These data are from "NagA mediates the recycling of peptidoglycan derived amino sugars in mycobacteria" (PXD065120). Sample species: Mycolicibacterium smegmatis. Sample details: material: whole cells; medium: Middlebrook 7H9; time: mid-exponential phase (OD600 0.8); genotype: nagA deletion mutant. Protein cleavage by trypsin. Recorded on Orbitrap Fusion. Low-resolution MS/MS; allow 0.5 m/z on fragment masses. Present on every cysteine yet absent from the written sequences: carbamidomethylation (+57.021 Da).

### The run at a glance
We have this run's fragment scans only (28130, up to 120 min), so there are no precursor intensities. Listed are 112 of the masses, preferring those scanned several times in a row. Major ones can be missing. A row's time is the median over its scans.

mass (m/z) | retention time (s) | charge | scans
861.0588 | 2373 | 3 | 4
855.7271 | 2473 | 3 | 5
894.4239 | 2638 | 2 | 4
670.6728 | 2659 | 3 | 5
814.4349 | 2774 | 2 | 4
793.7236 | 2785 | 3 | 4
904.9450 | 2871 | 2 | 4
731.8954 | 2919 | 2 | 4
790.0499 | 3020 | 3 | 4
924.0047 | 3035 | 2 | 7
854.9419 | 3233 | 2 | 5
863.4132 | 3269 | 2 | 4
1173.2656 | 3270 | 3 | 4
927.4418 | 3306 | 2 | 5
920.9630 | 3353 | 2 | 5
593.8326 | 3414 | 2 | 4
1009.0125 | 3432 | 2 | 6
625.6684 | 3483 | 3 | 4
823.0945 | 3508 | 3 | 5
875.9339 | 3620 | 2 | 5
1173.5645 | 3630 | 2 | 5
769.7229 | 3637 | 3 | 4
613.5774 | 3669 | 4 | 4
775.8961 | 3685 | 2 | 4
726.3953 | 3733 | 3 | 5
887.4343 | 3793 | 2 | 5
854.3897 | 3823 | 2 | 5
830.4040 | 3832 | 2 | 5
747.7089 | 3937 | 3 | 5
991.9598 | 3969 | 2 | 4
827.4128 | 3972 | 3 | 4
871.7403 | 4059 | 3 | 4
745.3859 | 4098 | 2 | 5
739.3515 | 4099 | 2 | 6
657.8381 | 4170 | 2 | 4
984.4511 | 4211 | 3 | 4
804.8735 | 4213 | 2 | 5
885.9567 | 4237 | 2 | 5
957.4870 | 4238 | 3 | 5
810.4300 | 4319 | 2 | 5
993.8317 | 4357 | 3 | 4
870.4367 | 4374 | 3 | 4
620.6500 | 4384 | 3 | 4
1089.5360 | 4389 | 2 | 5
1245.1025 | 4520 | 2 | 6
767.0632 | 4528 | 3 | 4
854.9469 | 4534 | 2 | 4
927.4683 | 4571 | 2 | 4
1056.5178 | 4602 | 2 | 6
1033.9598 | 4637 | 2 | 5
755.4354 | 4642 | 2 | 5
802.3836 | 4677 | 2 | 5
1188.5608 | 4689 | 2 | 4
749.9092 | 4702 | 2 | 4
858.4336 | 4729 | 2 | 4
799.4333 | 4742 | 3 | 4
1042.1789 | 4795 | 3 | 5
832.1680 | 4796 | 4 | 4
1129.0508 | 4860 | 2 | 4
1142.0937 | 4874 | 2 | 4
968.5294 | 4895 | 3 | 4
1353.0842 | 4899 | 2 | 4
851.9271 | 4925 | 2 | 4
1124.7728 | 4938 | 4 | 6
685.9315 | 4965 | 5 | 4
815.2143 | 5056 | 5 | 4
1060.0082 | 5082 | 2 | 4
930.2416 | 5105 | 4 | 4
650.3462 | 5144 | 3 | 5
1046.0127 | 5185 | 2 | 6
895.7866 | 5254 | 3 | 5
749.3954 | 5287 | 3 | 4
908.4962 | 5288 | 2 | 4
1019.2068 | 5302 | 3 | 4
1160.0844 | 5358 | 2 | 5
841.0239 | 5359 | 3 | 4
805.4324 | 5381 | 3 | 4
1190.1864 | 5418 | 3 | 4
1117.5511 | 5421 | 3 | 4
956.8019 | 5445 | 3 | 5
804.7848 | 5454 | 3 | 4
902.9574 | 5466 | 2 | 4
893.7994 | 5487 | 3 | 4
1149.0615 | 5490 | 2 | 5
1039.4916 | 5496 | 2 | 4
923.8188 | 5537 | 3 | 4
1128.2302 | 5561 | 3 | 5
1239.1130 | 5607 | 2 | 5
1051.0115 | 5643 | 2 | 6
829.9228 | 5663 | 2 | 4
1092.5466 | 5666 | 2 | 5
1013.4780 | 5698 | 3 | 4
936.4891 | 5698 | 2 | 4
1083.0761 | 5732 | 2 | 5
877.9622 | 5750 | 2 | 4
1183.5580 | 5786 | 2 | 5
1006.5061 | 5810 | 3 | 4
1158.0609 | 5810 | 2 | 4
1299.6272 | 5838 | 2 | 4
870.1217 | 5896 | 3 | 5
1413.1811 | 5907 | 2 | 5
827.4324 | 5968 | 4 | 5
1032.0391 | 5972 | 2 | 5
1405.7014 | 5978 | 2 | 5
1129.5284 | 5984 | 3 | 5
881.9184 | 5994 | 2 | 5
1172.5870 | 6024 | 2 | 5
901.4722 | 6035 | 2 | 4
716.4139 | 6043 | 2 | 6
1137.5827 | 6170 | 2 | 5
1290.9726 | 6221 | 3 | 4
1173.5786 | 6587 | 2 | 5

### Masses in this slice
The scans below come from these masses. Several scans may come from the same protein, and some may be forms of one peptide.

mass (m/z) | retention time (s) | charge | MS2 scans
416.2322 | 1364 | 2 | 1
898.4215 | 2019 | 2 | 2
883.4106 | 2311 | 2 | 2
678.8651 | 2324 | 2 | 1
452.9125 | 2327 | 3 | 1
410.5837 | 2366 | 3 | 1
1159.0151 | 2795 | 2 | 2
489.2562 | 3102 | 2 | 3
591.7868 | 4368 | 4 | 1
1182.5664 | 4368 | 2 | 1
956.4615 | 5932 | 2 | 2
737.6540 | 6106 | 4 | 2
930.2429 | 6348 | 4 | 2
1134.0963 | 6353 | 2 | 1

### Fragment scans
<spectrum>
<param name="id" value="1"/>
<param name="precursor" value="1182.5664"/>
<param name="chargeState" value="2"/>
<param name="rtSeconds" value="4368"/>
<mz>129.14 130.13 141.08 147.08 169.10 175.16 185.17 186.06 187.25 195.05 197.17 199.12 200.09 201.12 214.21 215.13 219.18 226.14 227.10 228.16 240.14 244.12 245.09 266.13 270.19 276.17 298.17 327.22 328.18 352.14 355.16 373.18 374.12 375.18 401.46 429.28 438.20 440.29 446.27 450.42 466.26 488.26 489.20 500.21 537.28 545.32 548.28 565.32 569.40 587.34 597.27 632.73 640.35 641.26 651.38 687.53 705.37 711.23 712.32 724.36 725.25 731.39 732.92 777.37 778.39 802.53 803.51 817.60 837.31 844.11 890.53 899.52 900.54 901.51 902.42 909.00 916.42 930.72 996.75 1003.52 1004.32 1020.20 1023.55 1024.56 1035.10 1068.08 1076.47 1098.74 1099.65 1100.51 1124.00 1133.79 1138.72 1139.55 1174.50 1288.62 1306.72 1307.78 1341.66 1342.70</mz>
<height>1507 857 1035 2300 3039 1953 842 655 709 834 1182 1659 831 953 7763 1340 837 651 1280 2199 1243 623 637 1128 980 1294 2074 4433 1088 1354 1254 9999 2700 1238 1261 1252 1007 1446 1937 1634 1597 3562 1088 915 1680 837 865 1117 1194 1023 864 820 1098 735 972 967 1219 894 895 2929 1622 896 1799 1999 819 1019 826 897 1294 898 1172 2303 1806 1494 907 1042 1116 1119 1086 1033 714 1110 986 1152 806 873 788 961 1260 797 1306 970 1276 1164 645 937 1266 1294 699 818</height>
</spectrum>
Best candidate: VNLFADATEDHQWIHVDPEK (99%)
Marked peaks:
m/z 147.08: y(1)
m/z 276.17: y(2)
m/z 373.18: y(3)
m/z 488.26: y(4)
m/z 587.34: y(5)
m/z 724.36: y(6)
m/z 837.31: y(7)
m/z 1023.55: y(8)
m/z 1288.62: y(10)
m/z 817.60: y(13)^2
m/z 214.21: b(2)
m/z 327.22: b(3)
m/z 545.32: b(5)
m/z 731.39: b(7)
m/z 1076.47: b(10)
m/z 1341.66: b(12)
m/z 129.14: y(1)-H2O
m/z 355.16: y(3)-H2O
m/z 197.17: b(2)-NH3
m/z 446.27: a(4)
m/z 374.12: y(3) M+1
m/z 489.20: y(4) M+1
m/z 725.25: y(6) M+1

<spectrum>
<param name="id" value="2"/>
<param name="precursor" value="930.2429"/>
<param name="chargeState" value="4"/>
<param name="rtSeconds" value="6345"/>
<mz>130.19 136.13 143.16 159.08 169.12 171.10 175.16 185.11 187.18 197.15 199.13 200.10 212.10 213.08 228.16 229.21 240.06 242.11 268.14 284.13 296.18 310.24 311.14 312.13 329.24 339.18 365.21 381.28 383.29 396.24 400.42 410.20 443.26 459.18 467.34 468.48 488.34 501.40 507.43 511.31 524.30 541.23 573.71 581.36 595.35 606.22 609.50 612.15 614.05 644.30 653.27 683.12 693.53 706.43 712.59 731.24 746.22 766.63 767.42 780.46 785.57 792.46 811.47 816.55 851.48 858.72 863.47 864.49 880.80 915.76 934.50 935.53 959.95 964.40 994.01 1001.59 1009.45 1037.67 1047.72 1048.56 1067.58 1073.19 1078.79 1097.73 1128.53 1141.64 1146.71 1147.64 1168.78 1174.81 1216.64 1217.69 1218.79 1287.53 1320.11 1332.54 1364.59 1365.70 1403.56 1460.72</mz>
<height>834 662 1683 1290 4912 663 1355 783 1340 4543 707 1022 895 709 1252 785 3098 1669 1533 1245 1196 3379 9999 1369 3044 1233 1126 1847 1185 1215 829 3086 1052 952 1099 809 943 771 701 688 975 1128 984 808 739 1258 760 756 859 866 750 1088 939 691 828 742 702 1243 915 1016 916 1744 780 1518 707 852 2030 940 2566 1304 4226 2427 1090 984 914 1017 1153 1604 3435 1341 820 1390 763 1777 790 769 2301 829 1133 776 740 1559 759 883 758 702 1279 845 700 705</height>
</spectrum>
Best candidate: AAVSVPVIASGGAGAVEHFAPAVQAGADAVLAASVFHFR (98%)
Marked peaks:
m/z 175.16: y(1)
m/z 459.18: y(3)
m/z 606.22: y(4)
m/z 792.46: y(6)
m/z 863.47: y(7)
m/z 934.50: y(8)
m/z 1047.72: y(9)
m/z 524.30: y(9)^2
m/z 1146.71: y(10)
m/z 1217.69: y(11)
m/z 609.50: y(11)^2
m/z 1460.72: y(14)
m/z 766.63: y(15)^2
m/z 915.76: y(18)^2
m/z 1073.19: y(21)^2
m/z 1141.64: y(22)^2
m/z 143.16: b(2)
m/z 242.11: b(3)
m/z 329.24: b(4)
m/z 311.14: b(4)-H2O
m/z 410.20: b(5)-H2O
m/z 507.43: b(6)-H2O
m/z 864.49: y(7) M+1
m/z 935.53: y(8) M+1
m/z 1048.56: y(9) M+1
m/z 1147.64: y(10) M+1
m/z 1218.79: y(11) M+1

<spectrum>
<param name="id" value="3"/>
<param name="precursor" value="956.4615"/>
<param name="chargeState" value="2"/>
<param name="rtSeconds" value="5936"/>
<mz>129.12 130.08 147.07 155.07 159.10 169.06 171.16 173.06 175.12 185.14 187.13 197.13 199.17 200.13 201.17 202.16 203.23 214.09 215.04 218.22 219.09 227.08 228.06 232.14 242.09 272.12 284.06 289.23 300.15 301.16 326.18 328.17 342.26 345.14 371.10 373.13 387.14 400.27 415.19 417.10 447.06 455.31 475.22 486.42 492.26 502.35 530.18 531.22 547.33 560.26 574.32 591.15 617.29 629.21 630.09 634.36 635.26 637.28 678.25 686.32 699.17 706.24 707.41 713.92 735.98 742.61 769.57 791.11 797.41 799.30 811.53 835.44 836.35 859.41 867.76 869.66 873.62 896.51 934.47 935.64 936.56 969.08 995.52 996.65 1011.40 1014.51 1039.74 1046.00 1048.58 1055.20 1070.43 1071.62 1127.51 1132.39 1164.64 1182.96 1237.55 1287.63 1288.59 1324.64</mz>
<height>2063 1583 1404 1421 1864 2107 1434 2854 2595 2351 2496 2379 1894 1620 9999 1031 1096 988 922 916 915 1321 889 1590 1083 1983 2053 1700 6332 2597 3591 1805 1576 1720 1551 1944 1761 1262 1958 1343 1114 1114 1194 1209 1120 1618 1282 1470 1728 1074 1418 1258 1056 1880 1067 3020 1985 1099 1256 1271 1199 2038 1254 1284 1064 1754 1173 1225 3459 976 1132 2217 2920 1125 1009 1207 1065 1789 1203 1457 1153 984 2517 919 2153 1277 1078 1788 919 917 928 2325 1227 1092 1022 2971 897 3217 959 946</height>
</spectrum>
Best candidate: EGLPVEYLDVYSPSMGR (99%)
Marked peaks:
m/z 175.12: y(1)
m/z 232.14: y(2)
m/z 547.33: y(5)
m/z 634.36: y(6)
m/z 797.41: y(7)
m/z 896.51: y(8)
m/z 1011.40: y(9)
m/z 1287.63: y(11)
m/z 187.13: b(2)
m/z 300.15: b(3)
m/z 345.14: y(3)-H2O
m/z 617.29: y(6)-NH3
m/z 169.06: b(2)-H2O
m/z 159.10: a(2)
m/z 272.12: a(3)
m/z 1288.59: y(11) M+1

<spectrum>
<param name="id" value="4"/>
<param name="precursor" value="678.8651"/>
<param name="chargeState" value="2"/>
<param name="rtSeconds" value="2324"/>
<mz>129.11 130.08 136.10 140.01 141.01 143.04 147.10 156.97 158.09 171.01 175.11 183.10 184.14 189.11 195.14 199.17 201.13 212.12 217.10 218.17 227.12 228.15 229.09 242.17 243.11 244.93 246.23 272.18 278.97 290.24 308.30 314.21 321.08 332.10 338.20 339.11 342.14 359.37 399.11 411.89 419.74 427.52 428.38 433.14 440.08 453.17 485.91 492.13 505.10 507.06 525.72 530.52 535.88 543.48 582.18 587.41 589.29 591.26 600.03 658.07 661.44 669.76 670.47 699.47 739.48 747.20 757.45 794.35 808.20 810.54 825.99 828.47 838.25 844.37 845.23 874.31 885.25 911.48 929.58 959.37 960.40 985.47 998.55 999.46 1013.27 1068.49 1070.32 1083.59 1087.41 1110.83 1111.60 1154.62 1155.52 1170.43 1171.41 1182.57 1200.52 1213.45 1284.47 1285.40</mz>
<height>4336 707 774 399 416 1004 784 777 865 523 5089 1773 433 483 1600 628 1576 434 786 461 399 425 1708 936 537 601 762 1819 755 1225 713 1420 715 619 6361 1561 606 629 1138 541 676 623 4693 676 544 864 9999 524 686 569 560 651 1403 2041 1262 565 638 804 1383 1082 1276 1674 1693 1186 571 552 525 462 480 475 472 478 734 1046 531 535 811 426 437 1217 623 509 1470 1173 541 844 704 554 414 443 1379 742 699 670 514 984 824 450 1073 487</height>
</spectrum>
Best candidate: AAEDDRVAGLIAR (99%)
Marked peaks:
m/z 175.11: y(1)
m/z 246.23: y(2)
m/z 699.47: y(7)
m/z 428.38: y(8)^2
m/z 485.91: y(9)^2
m/z 543.48: y(10)^2
m/z 143.04: b(2)
m/z 272.18: b(3)
m/z 757.45: b(7)
m/z 828.47: b(8)
m/z 998.55: b(10)
m/z 1111.60: b(11)
m/z 1182.57: b(12)
m/z 158.09: y(1)-NH3
m/z 228.15: y(2)-H2O
m/z 229.09: y(2)-NH3
m/z 1083.59: a(11)
m/z 1154.62: a(12)
m/z 669.76: p-H2O^2
m/z 999.46: b(10) M+1

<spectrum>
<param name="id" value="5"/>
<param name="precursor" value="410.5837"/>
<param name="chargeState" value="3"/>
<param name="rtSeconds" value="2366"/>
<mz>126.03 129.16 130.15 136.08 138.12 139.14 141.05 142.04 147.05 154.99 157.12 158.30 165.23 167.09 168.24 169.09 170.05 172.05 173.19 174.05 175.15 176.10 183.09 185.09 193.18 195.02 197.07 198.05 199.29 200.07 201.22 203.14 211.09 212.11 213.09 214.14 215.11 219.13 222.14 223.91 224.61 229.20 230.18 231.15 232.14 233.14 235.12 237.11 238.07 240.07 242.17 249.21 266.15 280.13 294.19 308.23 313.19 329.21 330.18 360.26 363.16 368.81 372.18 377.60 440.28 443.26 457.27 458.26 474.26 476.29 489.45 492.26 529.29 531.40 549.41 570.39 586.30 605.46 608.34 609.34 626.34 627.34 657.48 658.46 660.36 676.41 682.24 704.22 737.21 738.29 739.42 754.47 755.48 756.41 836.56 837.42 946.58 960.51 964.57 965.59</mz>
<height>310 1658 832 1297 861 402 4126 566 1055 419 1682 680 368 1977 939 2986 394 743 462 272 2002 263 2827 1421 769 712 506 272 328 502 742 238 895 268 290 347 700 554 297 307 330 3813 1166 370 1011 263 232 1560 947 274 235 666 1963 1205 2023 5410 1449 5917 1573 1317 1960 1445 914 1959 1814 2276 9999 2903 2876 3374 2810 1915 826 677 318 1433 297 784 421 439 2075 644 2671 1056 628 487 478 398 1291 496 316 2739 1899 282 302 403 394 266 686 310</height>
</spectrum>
Best candidate: PAPPLPSLPGRK (99%)
Marked peaks:
m/z 147.05: y(1)
m/z 360.26: y(3)
m/z 457.27: y(4)
m/z 229.20: y(4)^2
m/z 570.39: y(5)
m/z 657.48: y(6)
m/z 329.21: y(6)^2
m/z 754.47: y(7)
m/z 964.57: y(9)
m/z 531.40: y(10)^2
m/z 169.09: b(2)
m/z 266.15: b(3)
m/z 363.16: b(4)
m/z 476.29: b(5)
m/z 660.36: b(7)
m/z 440.28: y(4)-NH3
m/z 141.05: a(2)
m/z 658.46: y(6) M+1
m/z 965.59: y(9) M+1

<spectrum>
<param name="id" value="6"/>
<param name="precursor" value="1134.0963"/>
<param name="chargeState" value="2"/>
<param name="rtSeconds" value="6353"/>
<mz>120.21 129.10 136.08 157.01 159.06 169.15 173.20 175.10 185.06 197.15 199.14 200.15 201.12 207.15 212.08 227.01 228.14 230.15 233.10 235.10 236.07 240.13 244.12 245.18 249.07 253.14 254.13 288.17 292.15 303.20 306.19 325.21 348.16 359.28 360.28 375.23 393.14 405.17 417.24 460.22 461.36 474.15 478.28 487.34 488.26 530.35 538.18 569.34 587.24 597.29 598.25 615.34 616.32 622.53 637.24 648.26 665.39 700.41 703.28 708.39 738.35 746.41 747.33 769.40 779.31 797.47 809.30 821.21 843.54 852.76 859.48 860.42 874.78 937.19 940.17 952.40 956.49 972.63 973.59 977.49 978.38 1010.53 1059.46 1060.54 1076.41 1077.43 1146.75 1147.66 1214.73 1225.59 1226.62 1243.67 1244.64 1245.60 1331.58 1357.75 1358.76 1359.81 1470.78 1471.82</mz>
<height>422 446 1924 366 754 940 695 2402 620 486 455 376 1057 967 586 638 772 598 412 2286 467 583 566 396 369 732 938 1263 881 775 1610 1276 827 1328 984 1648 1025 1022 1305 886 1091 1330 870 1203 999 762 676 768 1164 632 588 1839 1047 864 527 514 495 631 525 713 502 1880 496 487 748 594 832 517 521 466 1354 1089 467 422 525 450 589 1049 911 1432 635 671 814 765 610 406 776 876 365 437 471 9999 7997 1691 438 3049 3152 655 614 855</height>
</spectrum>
Best candidate: YAASLSGFLNPSSLLMQQAIR (99%)
Marked peaks:
m/z 175.10: y(1)
m/z 359.28: y(3)
m/z 487.34: y(4)
m/z 615.34: y(5)
m/z 746.41: y(6)
m/z 859.48: y(7)
m/z 972.63: y(8)
m/z 1059.46: y(9)
m/z 1146.75: y(10)
m/z 1243.67: y(11)
m/z 622.53: y(11)^2
m/z 1357.75: y(12)
m/z 1470.78: y(13)
m/z 235.10: b(2)
m/z 306.19: b(3)
m/z 393.14: b(4)
m/z 797.47: b(8)
m/z 157.01: y(1)-H2O
m/z 597.29: y(5)-H2O
m/z 1225.59: y(11)-H2O
m/z 1226.62: y(11)-NH3
m/z 375.23: b(4)-H2O
m/z 779.31: b(8)-H2O
m/z 207.15: a(2)
m/z 478.28: a(5)
m/z 769.40: a(8)
m/z 288.17: y(2) or b(3)-H2O
m/z 120.21: immonium F
m/z 747.33: y(6) M+1
m/z 1244.64: y(11) M+1
m/z 1358.76: y(12) M+1

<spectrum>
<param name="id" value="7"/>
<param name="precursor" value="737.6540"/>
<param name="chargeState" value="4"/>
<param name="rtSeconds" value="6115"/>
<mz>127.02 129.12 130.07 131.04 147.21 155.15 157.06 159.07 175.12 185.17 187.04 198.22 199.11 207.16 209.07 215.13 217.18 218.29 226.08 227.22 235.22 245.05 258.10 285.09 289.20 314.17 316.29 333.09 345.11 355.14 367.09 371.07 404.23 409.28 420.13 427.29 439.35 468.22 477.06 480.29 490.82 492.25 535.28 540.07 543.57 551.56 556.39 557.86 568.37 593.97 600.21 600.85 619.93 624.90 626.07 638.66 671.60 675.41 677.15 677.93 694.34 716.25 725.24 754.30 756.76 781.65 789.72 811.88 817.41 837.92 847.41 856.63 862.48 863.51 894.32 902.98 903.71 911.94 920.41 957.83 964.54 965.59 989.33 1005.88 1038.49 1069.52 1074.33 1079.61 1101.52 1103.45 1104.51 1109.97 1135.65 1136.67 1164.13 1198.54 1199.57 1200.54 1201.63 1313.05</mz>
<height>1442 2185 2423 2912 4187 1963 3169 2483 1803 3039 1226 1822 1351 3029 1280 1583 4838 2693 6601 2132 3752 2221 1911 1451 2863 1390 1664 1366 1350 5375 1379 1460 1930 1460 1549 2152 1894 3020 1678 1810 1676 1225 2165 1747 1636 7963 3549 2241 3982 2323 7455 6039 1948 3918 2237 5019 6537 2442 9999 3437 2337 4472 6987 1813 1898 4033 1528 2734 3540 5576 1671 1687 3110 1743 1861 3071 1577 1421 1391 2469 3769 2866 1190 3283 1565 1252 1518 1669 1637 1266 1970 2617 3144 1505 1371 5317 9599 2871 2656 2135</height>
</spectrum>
Best candidate: TGPFGGTIAHGLLTLSLLPHFTHQLYR (90%)
Marked peaks:
m/z 175.12: y(1)
m/z 226.08: y(3)^2
m/z 716.25: y(5)
m/z 817.41: y(6)
m/z 409.28: y(6)^2
m/z 964.54: y(7)
m/z 1101.52: y(8)
m/z 1198.54: y(9)
m/z 920.41: y(15)^2
m/z 159.07: b(2)
m/z 157.06: y(1)-H2O
m/z 131.04: a(2)
m/z 600.21: b(7)-H2O or y(9)^2
m/z 965.59: y(7) M+1

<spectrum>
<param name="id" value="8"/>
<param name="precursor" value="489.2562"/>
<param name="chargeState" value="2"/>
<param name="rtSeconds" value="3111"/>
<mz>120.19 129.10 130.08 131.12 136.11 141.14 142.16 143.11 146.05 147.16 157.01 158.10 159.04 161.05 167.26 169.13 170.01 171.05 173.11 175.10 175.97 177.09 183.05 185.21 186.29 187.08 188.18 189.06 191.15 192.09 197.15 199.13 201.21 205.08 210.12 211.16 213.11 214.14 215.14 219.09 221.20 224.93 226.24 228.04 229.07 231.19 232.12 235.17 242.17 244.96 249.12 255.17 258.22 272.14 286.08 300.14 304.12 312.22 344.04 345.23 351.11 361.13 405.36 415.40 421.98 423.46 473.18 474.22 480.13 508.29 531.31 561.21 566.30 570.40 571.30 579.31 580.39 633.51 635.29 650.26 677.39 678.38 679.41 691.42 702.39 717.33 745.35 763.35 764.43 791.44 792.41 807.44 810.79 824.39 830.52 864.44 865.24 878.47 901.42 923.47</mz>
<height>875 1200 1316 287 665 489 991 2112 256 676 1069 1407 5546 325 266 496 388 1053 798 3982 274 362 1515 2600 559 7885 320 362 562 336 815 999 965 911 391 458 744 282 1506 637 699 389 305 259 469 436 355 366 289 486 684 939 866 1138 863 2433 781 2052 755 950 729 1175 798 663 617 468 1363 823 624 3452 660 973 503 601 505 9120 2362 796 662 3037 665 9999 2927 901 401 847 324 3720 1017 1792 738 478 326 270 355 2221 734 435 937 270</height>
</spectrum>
Best candidate: DAIVAFGER (99%)
Marked peaks:
m/z 175.10: y(1)
m/z 304.12: y(2)
m/z 361.13: y(3)
m/z 508.29: y(4)
m/z 579.31: y(5)
m/z 678.38: y(6)
m/z 791.44: y(7)
m/z 187.08: b(2)
m/z 300.14: b(3)
m/z 158.10: y(1)-NH3
m/z 169.13: b(2)-H2O
m/z 159.04: a(2)
m/z 272.14: a(3)
m/z 120.19: immonium F
m/z 580.39: y(5) M+1
m/z 679.41: y(6) M+1
m/z 792.41: y(7) M+1

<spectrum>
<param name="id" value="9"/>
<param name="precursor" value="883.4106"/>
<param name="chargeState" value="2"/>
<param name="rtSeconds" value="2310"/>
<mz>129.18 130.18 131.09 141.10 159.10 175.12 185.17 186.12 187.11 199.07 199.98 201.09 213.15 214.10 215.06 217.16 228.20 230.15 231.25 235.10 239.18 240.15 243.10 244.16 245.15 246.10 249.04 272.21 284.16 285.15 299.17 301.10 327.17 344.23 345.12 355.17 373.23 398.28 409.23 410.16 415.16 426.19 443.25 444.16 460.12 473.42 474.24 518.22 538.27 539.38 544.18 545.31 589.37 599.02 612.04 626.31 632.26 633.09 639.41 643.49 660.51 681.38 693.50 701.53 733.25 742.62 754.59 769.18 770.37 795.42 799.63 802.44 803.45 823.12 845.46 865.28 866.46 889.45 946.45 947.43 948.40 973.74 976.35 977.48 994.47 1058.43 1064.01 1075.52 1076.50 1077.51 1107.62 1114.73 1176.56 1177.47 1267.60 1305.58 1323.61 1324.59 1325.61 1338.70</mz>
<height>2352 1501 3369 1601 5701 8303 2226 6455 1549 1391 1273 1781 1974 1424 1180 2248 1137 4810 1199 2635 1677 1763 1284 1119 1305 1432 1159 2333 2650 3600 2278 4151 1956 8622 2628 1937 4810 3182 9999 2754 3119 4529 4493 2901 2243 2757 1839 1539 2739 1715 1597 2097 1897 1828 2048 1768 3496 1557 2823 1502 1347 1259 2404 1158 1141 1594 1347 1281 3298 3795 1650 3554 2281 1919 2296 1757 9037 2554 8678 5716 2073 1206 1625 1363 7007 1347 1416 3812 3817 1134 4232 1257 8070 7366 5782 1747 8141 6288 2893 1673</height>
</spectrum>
Best candidate: SAANVFTEGSYTEPHR (99%)
Marked peaks:
m/z 175.12: y(1)
m/z 409.23: y(3)
m/z 538.27: y(4)
m/z 639.41: y(5)
m/z 802.44: y(6)
m/z 889.45: y(7)
m/z 946.45: y(8)
m/z 1075.52: y(9)
m/z 1176.56: y(10)
m/z 1323.61: y(11)
m/z 159.10: b(2)
m/z 230.15: b(3)
m/z 344.23: b(4)
m/z 443.25: b(5)
m/z 1058.43: y(9)-NH3
m/z 1305.58: y(11)-H2O
m/z 141.10: b(2)-H2O
m/z 327.17: b(4)-NH3
m/z 426.19: b(5)-NH3
m/z 131.09: a(2)
m/z 410.16: y(3) M+1
m/z 803.45: y(6) M+1
m/z 947.43: y(8) M+1
m/z 1177.47: y(10) M+1
m/z 1324.59: y(11) M+1

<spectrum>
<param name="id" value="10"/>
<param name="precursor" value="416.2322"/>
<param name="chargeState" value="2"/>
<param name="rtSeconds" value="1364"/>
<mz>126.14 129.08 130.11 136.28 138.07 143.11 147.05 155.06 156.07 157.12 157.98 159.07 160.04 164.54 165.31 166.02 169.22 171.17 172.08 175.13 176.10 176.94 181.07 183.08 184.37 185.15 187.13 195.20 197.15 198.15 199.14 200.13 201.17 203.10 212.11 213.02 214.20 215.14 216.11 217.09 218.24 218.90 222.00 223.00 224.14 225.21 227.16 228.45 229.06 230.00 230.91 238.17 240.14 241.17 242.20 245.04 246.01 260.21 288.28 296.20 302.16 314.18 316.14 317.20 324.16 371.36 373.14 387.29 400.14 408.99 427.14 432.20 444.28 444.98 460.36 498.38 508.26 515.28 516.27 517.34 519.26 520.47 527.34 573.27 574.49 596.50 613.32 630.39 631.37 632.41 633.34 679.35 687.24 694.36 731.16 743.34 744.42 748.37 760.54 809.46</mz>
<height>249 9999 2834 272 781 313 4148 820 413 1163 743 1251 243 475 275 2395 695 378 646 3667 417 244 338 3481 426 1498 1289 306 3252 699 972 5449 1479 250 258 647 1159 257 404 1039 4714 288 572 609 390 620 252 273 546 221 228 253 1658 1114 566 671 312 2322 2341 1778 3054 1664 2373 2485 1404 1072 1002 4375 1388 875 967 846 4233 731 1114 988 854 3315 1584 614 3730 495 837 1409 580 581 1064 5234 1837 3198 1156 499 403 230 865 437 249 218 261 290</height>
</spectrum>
Best candidate: AQISDVAK (99%)
Marked peaks:
m/z 147.05: y(1)
m/z 218.24: y(2)
m/z 317.20: y(3)
m/z 432.20: y(4)
m/z 519.26: y(5)
m/z 260.21: y(5)^2
m/z 632.41: y(6)
m/z 200.13: b(2)
m/z 400.14: b(4)
m/z 515.28: b(5)
m/z 129.08: y(1)-H2O
m/z 183.08: b(2)-NH3
m/z 296.20: b(3)-NH3
m/z 172.08: a(2)
m/z 633.34: y(6) M+1

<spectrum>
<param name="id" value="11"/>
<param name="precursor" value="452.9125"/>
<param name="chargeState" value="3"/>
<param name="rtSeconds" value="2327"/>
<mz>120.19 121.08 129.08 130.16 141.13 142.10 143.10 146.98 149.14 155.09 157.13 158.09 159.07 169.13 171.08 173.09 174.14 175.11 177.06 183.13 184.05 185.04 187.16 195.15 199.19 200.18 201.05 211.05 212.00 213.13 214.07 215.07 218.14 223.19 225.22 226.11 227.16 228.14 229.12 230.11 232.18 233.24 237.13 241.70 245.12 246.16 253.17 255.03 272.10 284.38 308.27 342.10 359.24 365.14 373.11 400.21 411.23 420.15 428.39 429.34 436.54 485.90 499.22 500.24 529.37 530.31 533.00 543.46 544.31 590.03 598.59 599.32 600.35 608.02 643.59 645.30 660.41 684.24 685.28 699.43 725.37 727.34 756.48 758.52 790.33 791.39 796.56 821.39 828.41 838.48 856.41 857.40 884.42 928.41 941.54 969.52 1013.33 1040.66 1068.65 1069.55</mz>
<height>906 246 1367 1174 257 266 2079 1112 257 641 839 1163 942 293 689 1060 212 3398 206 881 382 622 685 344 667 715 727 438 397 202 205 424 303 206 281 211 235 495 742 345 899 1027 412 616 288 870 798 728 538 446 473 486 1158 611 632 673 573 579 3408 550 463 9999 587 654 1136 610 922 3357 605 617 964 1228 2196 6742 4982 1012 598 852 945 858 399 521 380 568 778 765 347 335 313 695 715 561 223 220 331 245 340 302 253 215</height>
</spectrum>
Same neutral mass as scan 4, at another charge and at about the same time. Recurring here: scan 4's b(3), b(8), y(1), y(2), y(7), y(8)^2, y(9)^2 and y(10)^2.
Best candidate: AAEDDRVAGLIAR (99%)
Marked peaks:
m/z 175.11: y(1)
m/z 246.16: y(2)
m/z 359.24: y(3)
m/z 529.37: y(5)
m/z 600.35: y(6)
m/z 699.43: y(7)
m/z 428.39: y(8)^2
m/z 485.90: y(9)^2
m/z 543.46: y(10)^2
m/z 608.02: y(11)^2
m/z 643.59: y(12)^2
m/z 143.10: b(2)
m/z 272.10: b(3)
m/z 828.41: b(8)
m/z 157.13: y(1)-H2O
m/z 158.09: y(1)-NH3
m/z 229.12: y(2)-NH3

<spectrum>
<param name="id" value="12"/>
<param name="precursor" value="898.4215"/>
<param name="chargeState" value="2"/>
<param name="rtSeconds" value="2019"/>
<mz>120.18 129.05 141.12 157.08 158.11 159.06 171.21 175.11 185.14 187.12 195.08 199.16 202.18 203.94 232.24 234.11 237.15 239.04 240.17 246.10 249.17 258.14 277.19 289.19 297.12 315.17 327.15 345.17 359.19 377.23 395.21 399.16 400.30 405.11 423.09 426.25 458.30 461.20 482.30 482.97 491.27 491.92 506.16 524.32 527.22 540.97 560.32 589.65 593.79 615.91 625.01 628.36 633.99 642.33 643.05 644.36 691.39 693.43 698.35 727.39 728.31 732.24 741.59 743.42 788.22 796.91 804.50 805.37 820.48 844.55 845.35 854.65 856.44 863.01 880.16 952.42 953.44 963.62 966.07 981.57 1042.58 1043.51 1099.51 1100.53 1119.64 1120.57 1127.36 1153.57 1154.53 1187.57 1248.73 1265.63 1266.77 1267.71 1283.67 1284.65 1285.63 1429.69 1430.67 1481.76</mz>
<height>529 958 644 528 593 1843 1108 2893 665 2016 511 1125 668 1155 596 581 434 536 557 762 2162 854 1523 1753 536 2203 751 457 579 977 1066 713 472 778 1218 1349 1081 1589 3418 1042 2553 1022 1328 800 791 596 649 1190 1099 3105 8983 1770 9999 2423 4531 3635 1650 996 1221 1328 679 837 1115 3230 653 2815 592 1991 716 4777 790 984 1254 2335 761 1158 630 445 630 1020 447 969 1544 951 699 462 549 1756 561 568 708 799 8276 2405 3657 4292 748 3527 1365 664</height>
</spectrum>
Best candidate: GEQPTPSGWEVTTHGGR (99%)
Marked peaks:
m/z 175.11: y(1)
m/z 232.24: y(2)
m/z 289.19: y(3)
m/z 426.25: y(4)
m/z 527.22: y(5)
m/z 628.36: y(6)
m/z 727.39: y(7)
m/z 856.44: y(8)
m/z 1042.58: y(9)
m/z 1099.51: y(10)
m/z 593.79: y(11)^2
m/z 1283.67: y(12)
m/z 642.33: y(12)^2
m/z 1481.76: y(14)
m/z 741.59: y(14)^2
m/z 805.37: y(15)^2
m/z 187.12: b(2)
m/z 315.17: b(3)
m/z 157.08: y(1)-H2O
m/z 158.11: y(1)-NH3
m/z 1265.63: y(12)-H2O
m/z 297.12: b(3)-H2O
m/z 395.21: b(4)-NH3
m/z 728.31: y(7) M+1
m/z 1100.53: y(10) M+1

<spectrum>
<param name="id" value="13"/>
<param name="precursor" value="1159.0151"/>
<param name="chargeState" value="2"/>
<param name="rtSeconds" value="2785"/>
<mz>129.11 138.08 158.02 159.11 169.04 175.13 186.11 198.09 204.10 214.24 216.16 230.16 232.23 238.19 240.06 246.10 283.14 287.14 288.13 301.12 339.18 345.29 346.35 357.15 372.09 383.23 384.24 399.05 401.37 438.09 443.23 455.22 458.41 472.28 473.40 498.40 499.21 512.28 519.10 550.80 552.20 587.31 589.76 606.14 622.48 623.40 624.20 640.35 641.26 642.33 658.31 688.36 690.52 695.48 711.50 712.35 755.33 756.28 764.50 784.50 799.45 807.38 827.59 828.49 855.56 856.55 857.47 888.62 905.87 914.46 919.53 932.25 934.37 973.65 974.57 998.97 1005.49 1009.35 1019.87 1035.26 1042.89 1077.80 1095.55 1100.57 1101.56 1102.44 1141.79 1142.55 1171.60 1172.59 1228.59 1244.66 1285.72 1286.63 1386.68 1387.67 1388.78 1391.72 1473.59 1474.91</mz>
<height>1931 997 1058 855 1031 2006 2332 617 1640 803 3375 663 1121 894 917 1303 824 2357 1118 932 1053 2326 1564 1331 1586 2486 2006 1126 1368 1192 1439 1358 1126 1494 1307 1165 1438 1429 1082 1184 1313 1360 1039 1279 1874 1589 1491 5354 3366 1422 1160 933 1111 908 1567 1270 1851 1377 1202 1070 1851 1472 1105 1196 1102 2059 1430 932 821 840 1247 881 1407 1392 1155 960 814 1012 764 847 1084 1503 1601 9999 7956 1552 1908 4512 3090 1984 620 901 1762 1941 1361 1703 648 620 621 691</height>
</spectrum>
Best candidate: TNANADAWSTNAPFTDEQHAR (99%)
Marked peaks:
m/z 175.13: y(1)
m/z 246.10: y(2)
m/z 640.35: y(5)
m/z 755.33: y(6)
m/z 856.55: y(7)
m/z 1100.57: y(9)
m/z 1171.60: y(10)
m/z 1285.72: y(11)
m/z 1386.68: y(12)
m/z 1473.59: y(13)
m/z 216.16: b(2)
m/z 287.14: b(3)
m/z 472.28: b(5)
m/z 587.31: b(6)
m/z 658.31: b(7)
m/z 198.09: b(2)-H2O
m/z 455.22: b(5)-NH3
m/z 1286.63: a(13)
m/z 383.23: y(3) or b(4)-H2O
m/z 914.46: b(9)-NH3 or y(16)-H2O^2
m/z 159.11: immonium W
m/z 857.47: y(7) M+1
m/z 1101.56: y(9) M+1
m/z 1172.59: y(10) M+1

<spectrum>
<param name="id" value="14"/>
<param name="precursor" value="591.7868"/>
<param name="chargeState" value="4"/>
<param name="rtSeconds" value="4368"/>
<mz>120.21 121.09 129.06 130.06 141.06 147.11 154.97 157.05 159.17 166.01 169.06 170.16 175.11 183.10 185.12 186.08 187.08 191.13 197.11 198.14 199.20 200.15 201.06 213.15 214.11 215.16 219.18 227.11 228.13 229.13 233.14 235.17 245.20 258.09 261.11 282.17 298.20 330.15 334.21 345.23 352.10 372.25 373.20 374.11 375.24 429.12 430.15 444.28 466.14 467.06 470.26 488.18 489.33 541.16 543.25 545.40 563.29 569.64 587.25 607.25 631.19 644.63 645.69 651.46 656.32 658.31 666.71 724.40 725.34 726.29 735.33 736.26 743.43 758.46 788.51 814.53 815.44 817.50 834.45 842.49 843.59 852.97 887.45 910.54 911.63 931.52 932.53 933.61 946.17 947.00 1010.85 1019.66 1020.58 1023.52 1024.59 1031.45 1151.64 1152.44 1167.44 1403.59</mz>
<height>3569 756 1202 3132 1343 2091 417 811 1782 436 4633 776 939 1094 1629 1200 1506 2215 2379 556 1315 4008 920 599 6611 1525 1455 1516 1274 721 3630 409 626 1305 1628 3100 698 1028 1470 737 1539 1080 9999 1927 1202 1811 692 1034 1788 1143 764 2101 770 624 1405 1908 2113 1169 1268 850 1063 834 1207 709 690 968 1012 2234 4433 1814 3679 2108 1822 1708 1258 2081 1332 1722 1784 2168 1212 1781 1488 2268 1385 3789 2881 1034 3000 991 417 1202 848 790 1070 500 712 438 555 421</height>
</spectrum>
Same neutral mass as scan 1, at another charge and at about the same time. The peaks in common include scan 1's b(2), y(1), y(3), y(4), y(5), y(6), y(8) and y(13)^2.
Best candidate: VNLFADATEDHQWIHVDPEK (99%)
Marked peaks:
m/z 147.11: y(1)
m/z 373.20: y(3)
m/z 187.08: y(3)^2
m/z 488.18: y(4)
m/z 587.25: y(5)
m/z 724.40: y(6)
m/z 1023.52: y(8)
m/z 1151.64: y(9)
m/z 1403.59: y(11)
m/z 817.50: y(13)^2
m/z 852.97: y(14)^2
m/z 910.54: y(15)^2
m/z 946.17: y(16)^2
m/z 1019.66: y(17)^2
m/z 214.11: b(2)
m/z 129.06: y(1)-H2O
m/z 130.06: y(1)-NH3
m/z 258.09: y(2)-H2O
m/z 470.26: y(4)-H2O
m/z 197.11: b(2)-NH3
m/z 545.40: b(5) or y(13)^3
m/z 120.21: immonium F
m/z 159.17: immonium W
m/z 374.11: y(3) M+1
m/z 489.33: y(4) M+1
m/z 1152.44: y(9) M+1

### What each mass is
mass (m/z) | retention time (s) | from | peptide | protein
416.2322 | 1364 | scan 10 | AQISDVAK | MaoC-like dehydratase (I7G7I0)
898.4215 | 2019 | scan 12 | GEQPTPSGWEVTTHGGR | hisF
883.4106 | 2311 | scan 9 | SAANVFTEGSYTEPHR | sppA
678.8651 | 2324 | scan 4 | AAEDDRVAGLIAR | sppA
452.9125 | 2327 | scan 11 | AAEDDRVAGLIAR | sppA
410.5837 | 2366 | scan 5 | PAPPLPSLPGRK | sppA
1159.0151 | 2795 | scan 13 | TNANADAWSTNAPFTDEQHAR | sppA
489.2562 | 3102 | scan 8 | DAIVAFGER | sppA
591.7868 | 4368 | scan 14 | VNLFADATEDHQWIHVDPEK | MaoC-like dehydratase (I7G7I0)
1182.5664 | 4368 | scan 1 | VNLFADATEDHQWIHVDPEK | MaoC-like dehydratase (I7G7I0)
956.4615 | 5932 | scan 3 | EGLPVEYLDVYSPSMGR | fbpA
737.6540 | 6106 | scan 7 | TGPFGGTIAHGLLTLSLLPHFTHQLYR | MaoC-like dehydratase (I7G7I0)
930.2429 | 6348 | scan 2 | AAVSVPVIASGGAGAVEHFAPAVQAGADAVLAASVFHFR | hisF
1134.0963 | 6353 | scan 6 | YAASLSGFLNPSSLLMQQAIR | fbpA

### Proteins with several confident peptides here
- Scans 1, 7, 10 and 14: 3 peptides of MaoC-like dehydratase (MSMEI_2149, I7G7I0). These scans cover residues 31-50, 53-79 and 110-117 of its 150 residues.
- Scans 2 and 12: 2 peptides of Imidazole glycerol phosphate synthase subunit HisF (hisF, A0QX87). These scans cover residues 142-158 and 204-242 of its 261 residues.
- Scans 3 and 6: 2 peptides of Secreted antigen 85-A FbpA (fbpA, I7GAR2). These scans cover residues 46-62 and 193-213 of its 337 residues.
- Scans 4, 5, 8, 9, 11 and 13: 5 peptides of Signal peptide peptidase SppA, 67K type (sppA, A0QSH0). These scans cover residues 74-86, 102-110, 176-191, 287-298 and 439-459 of its 594 residues.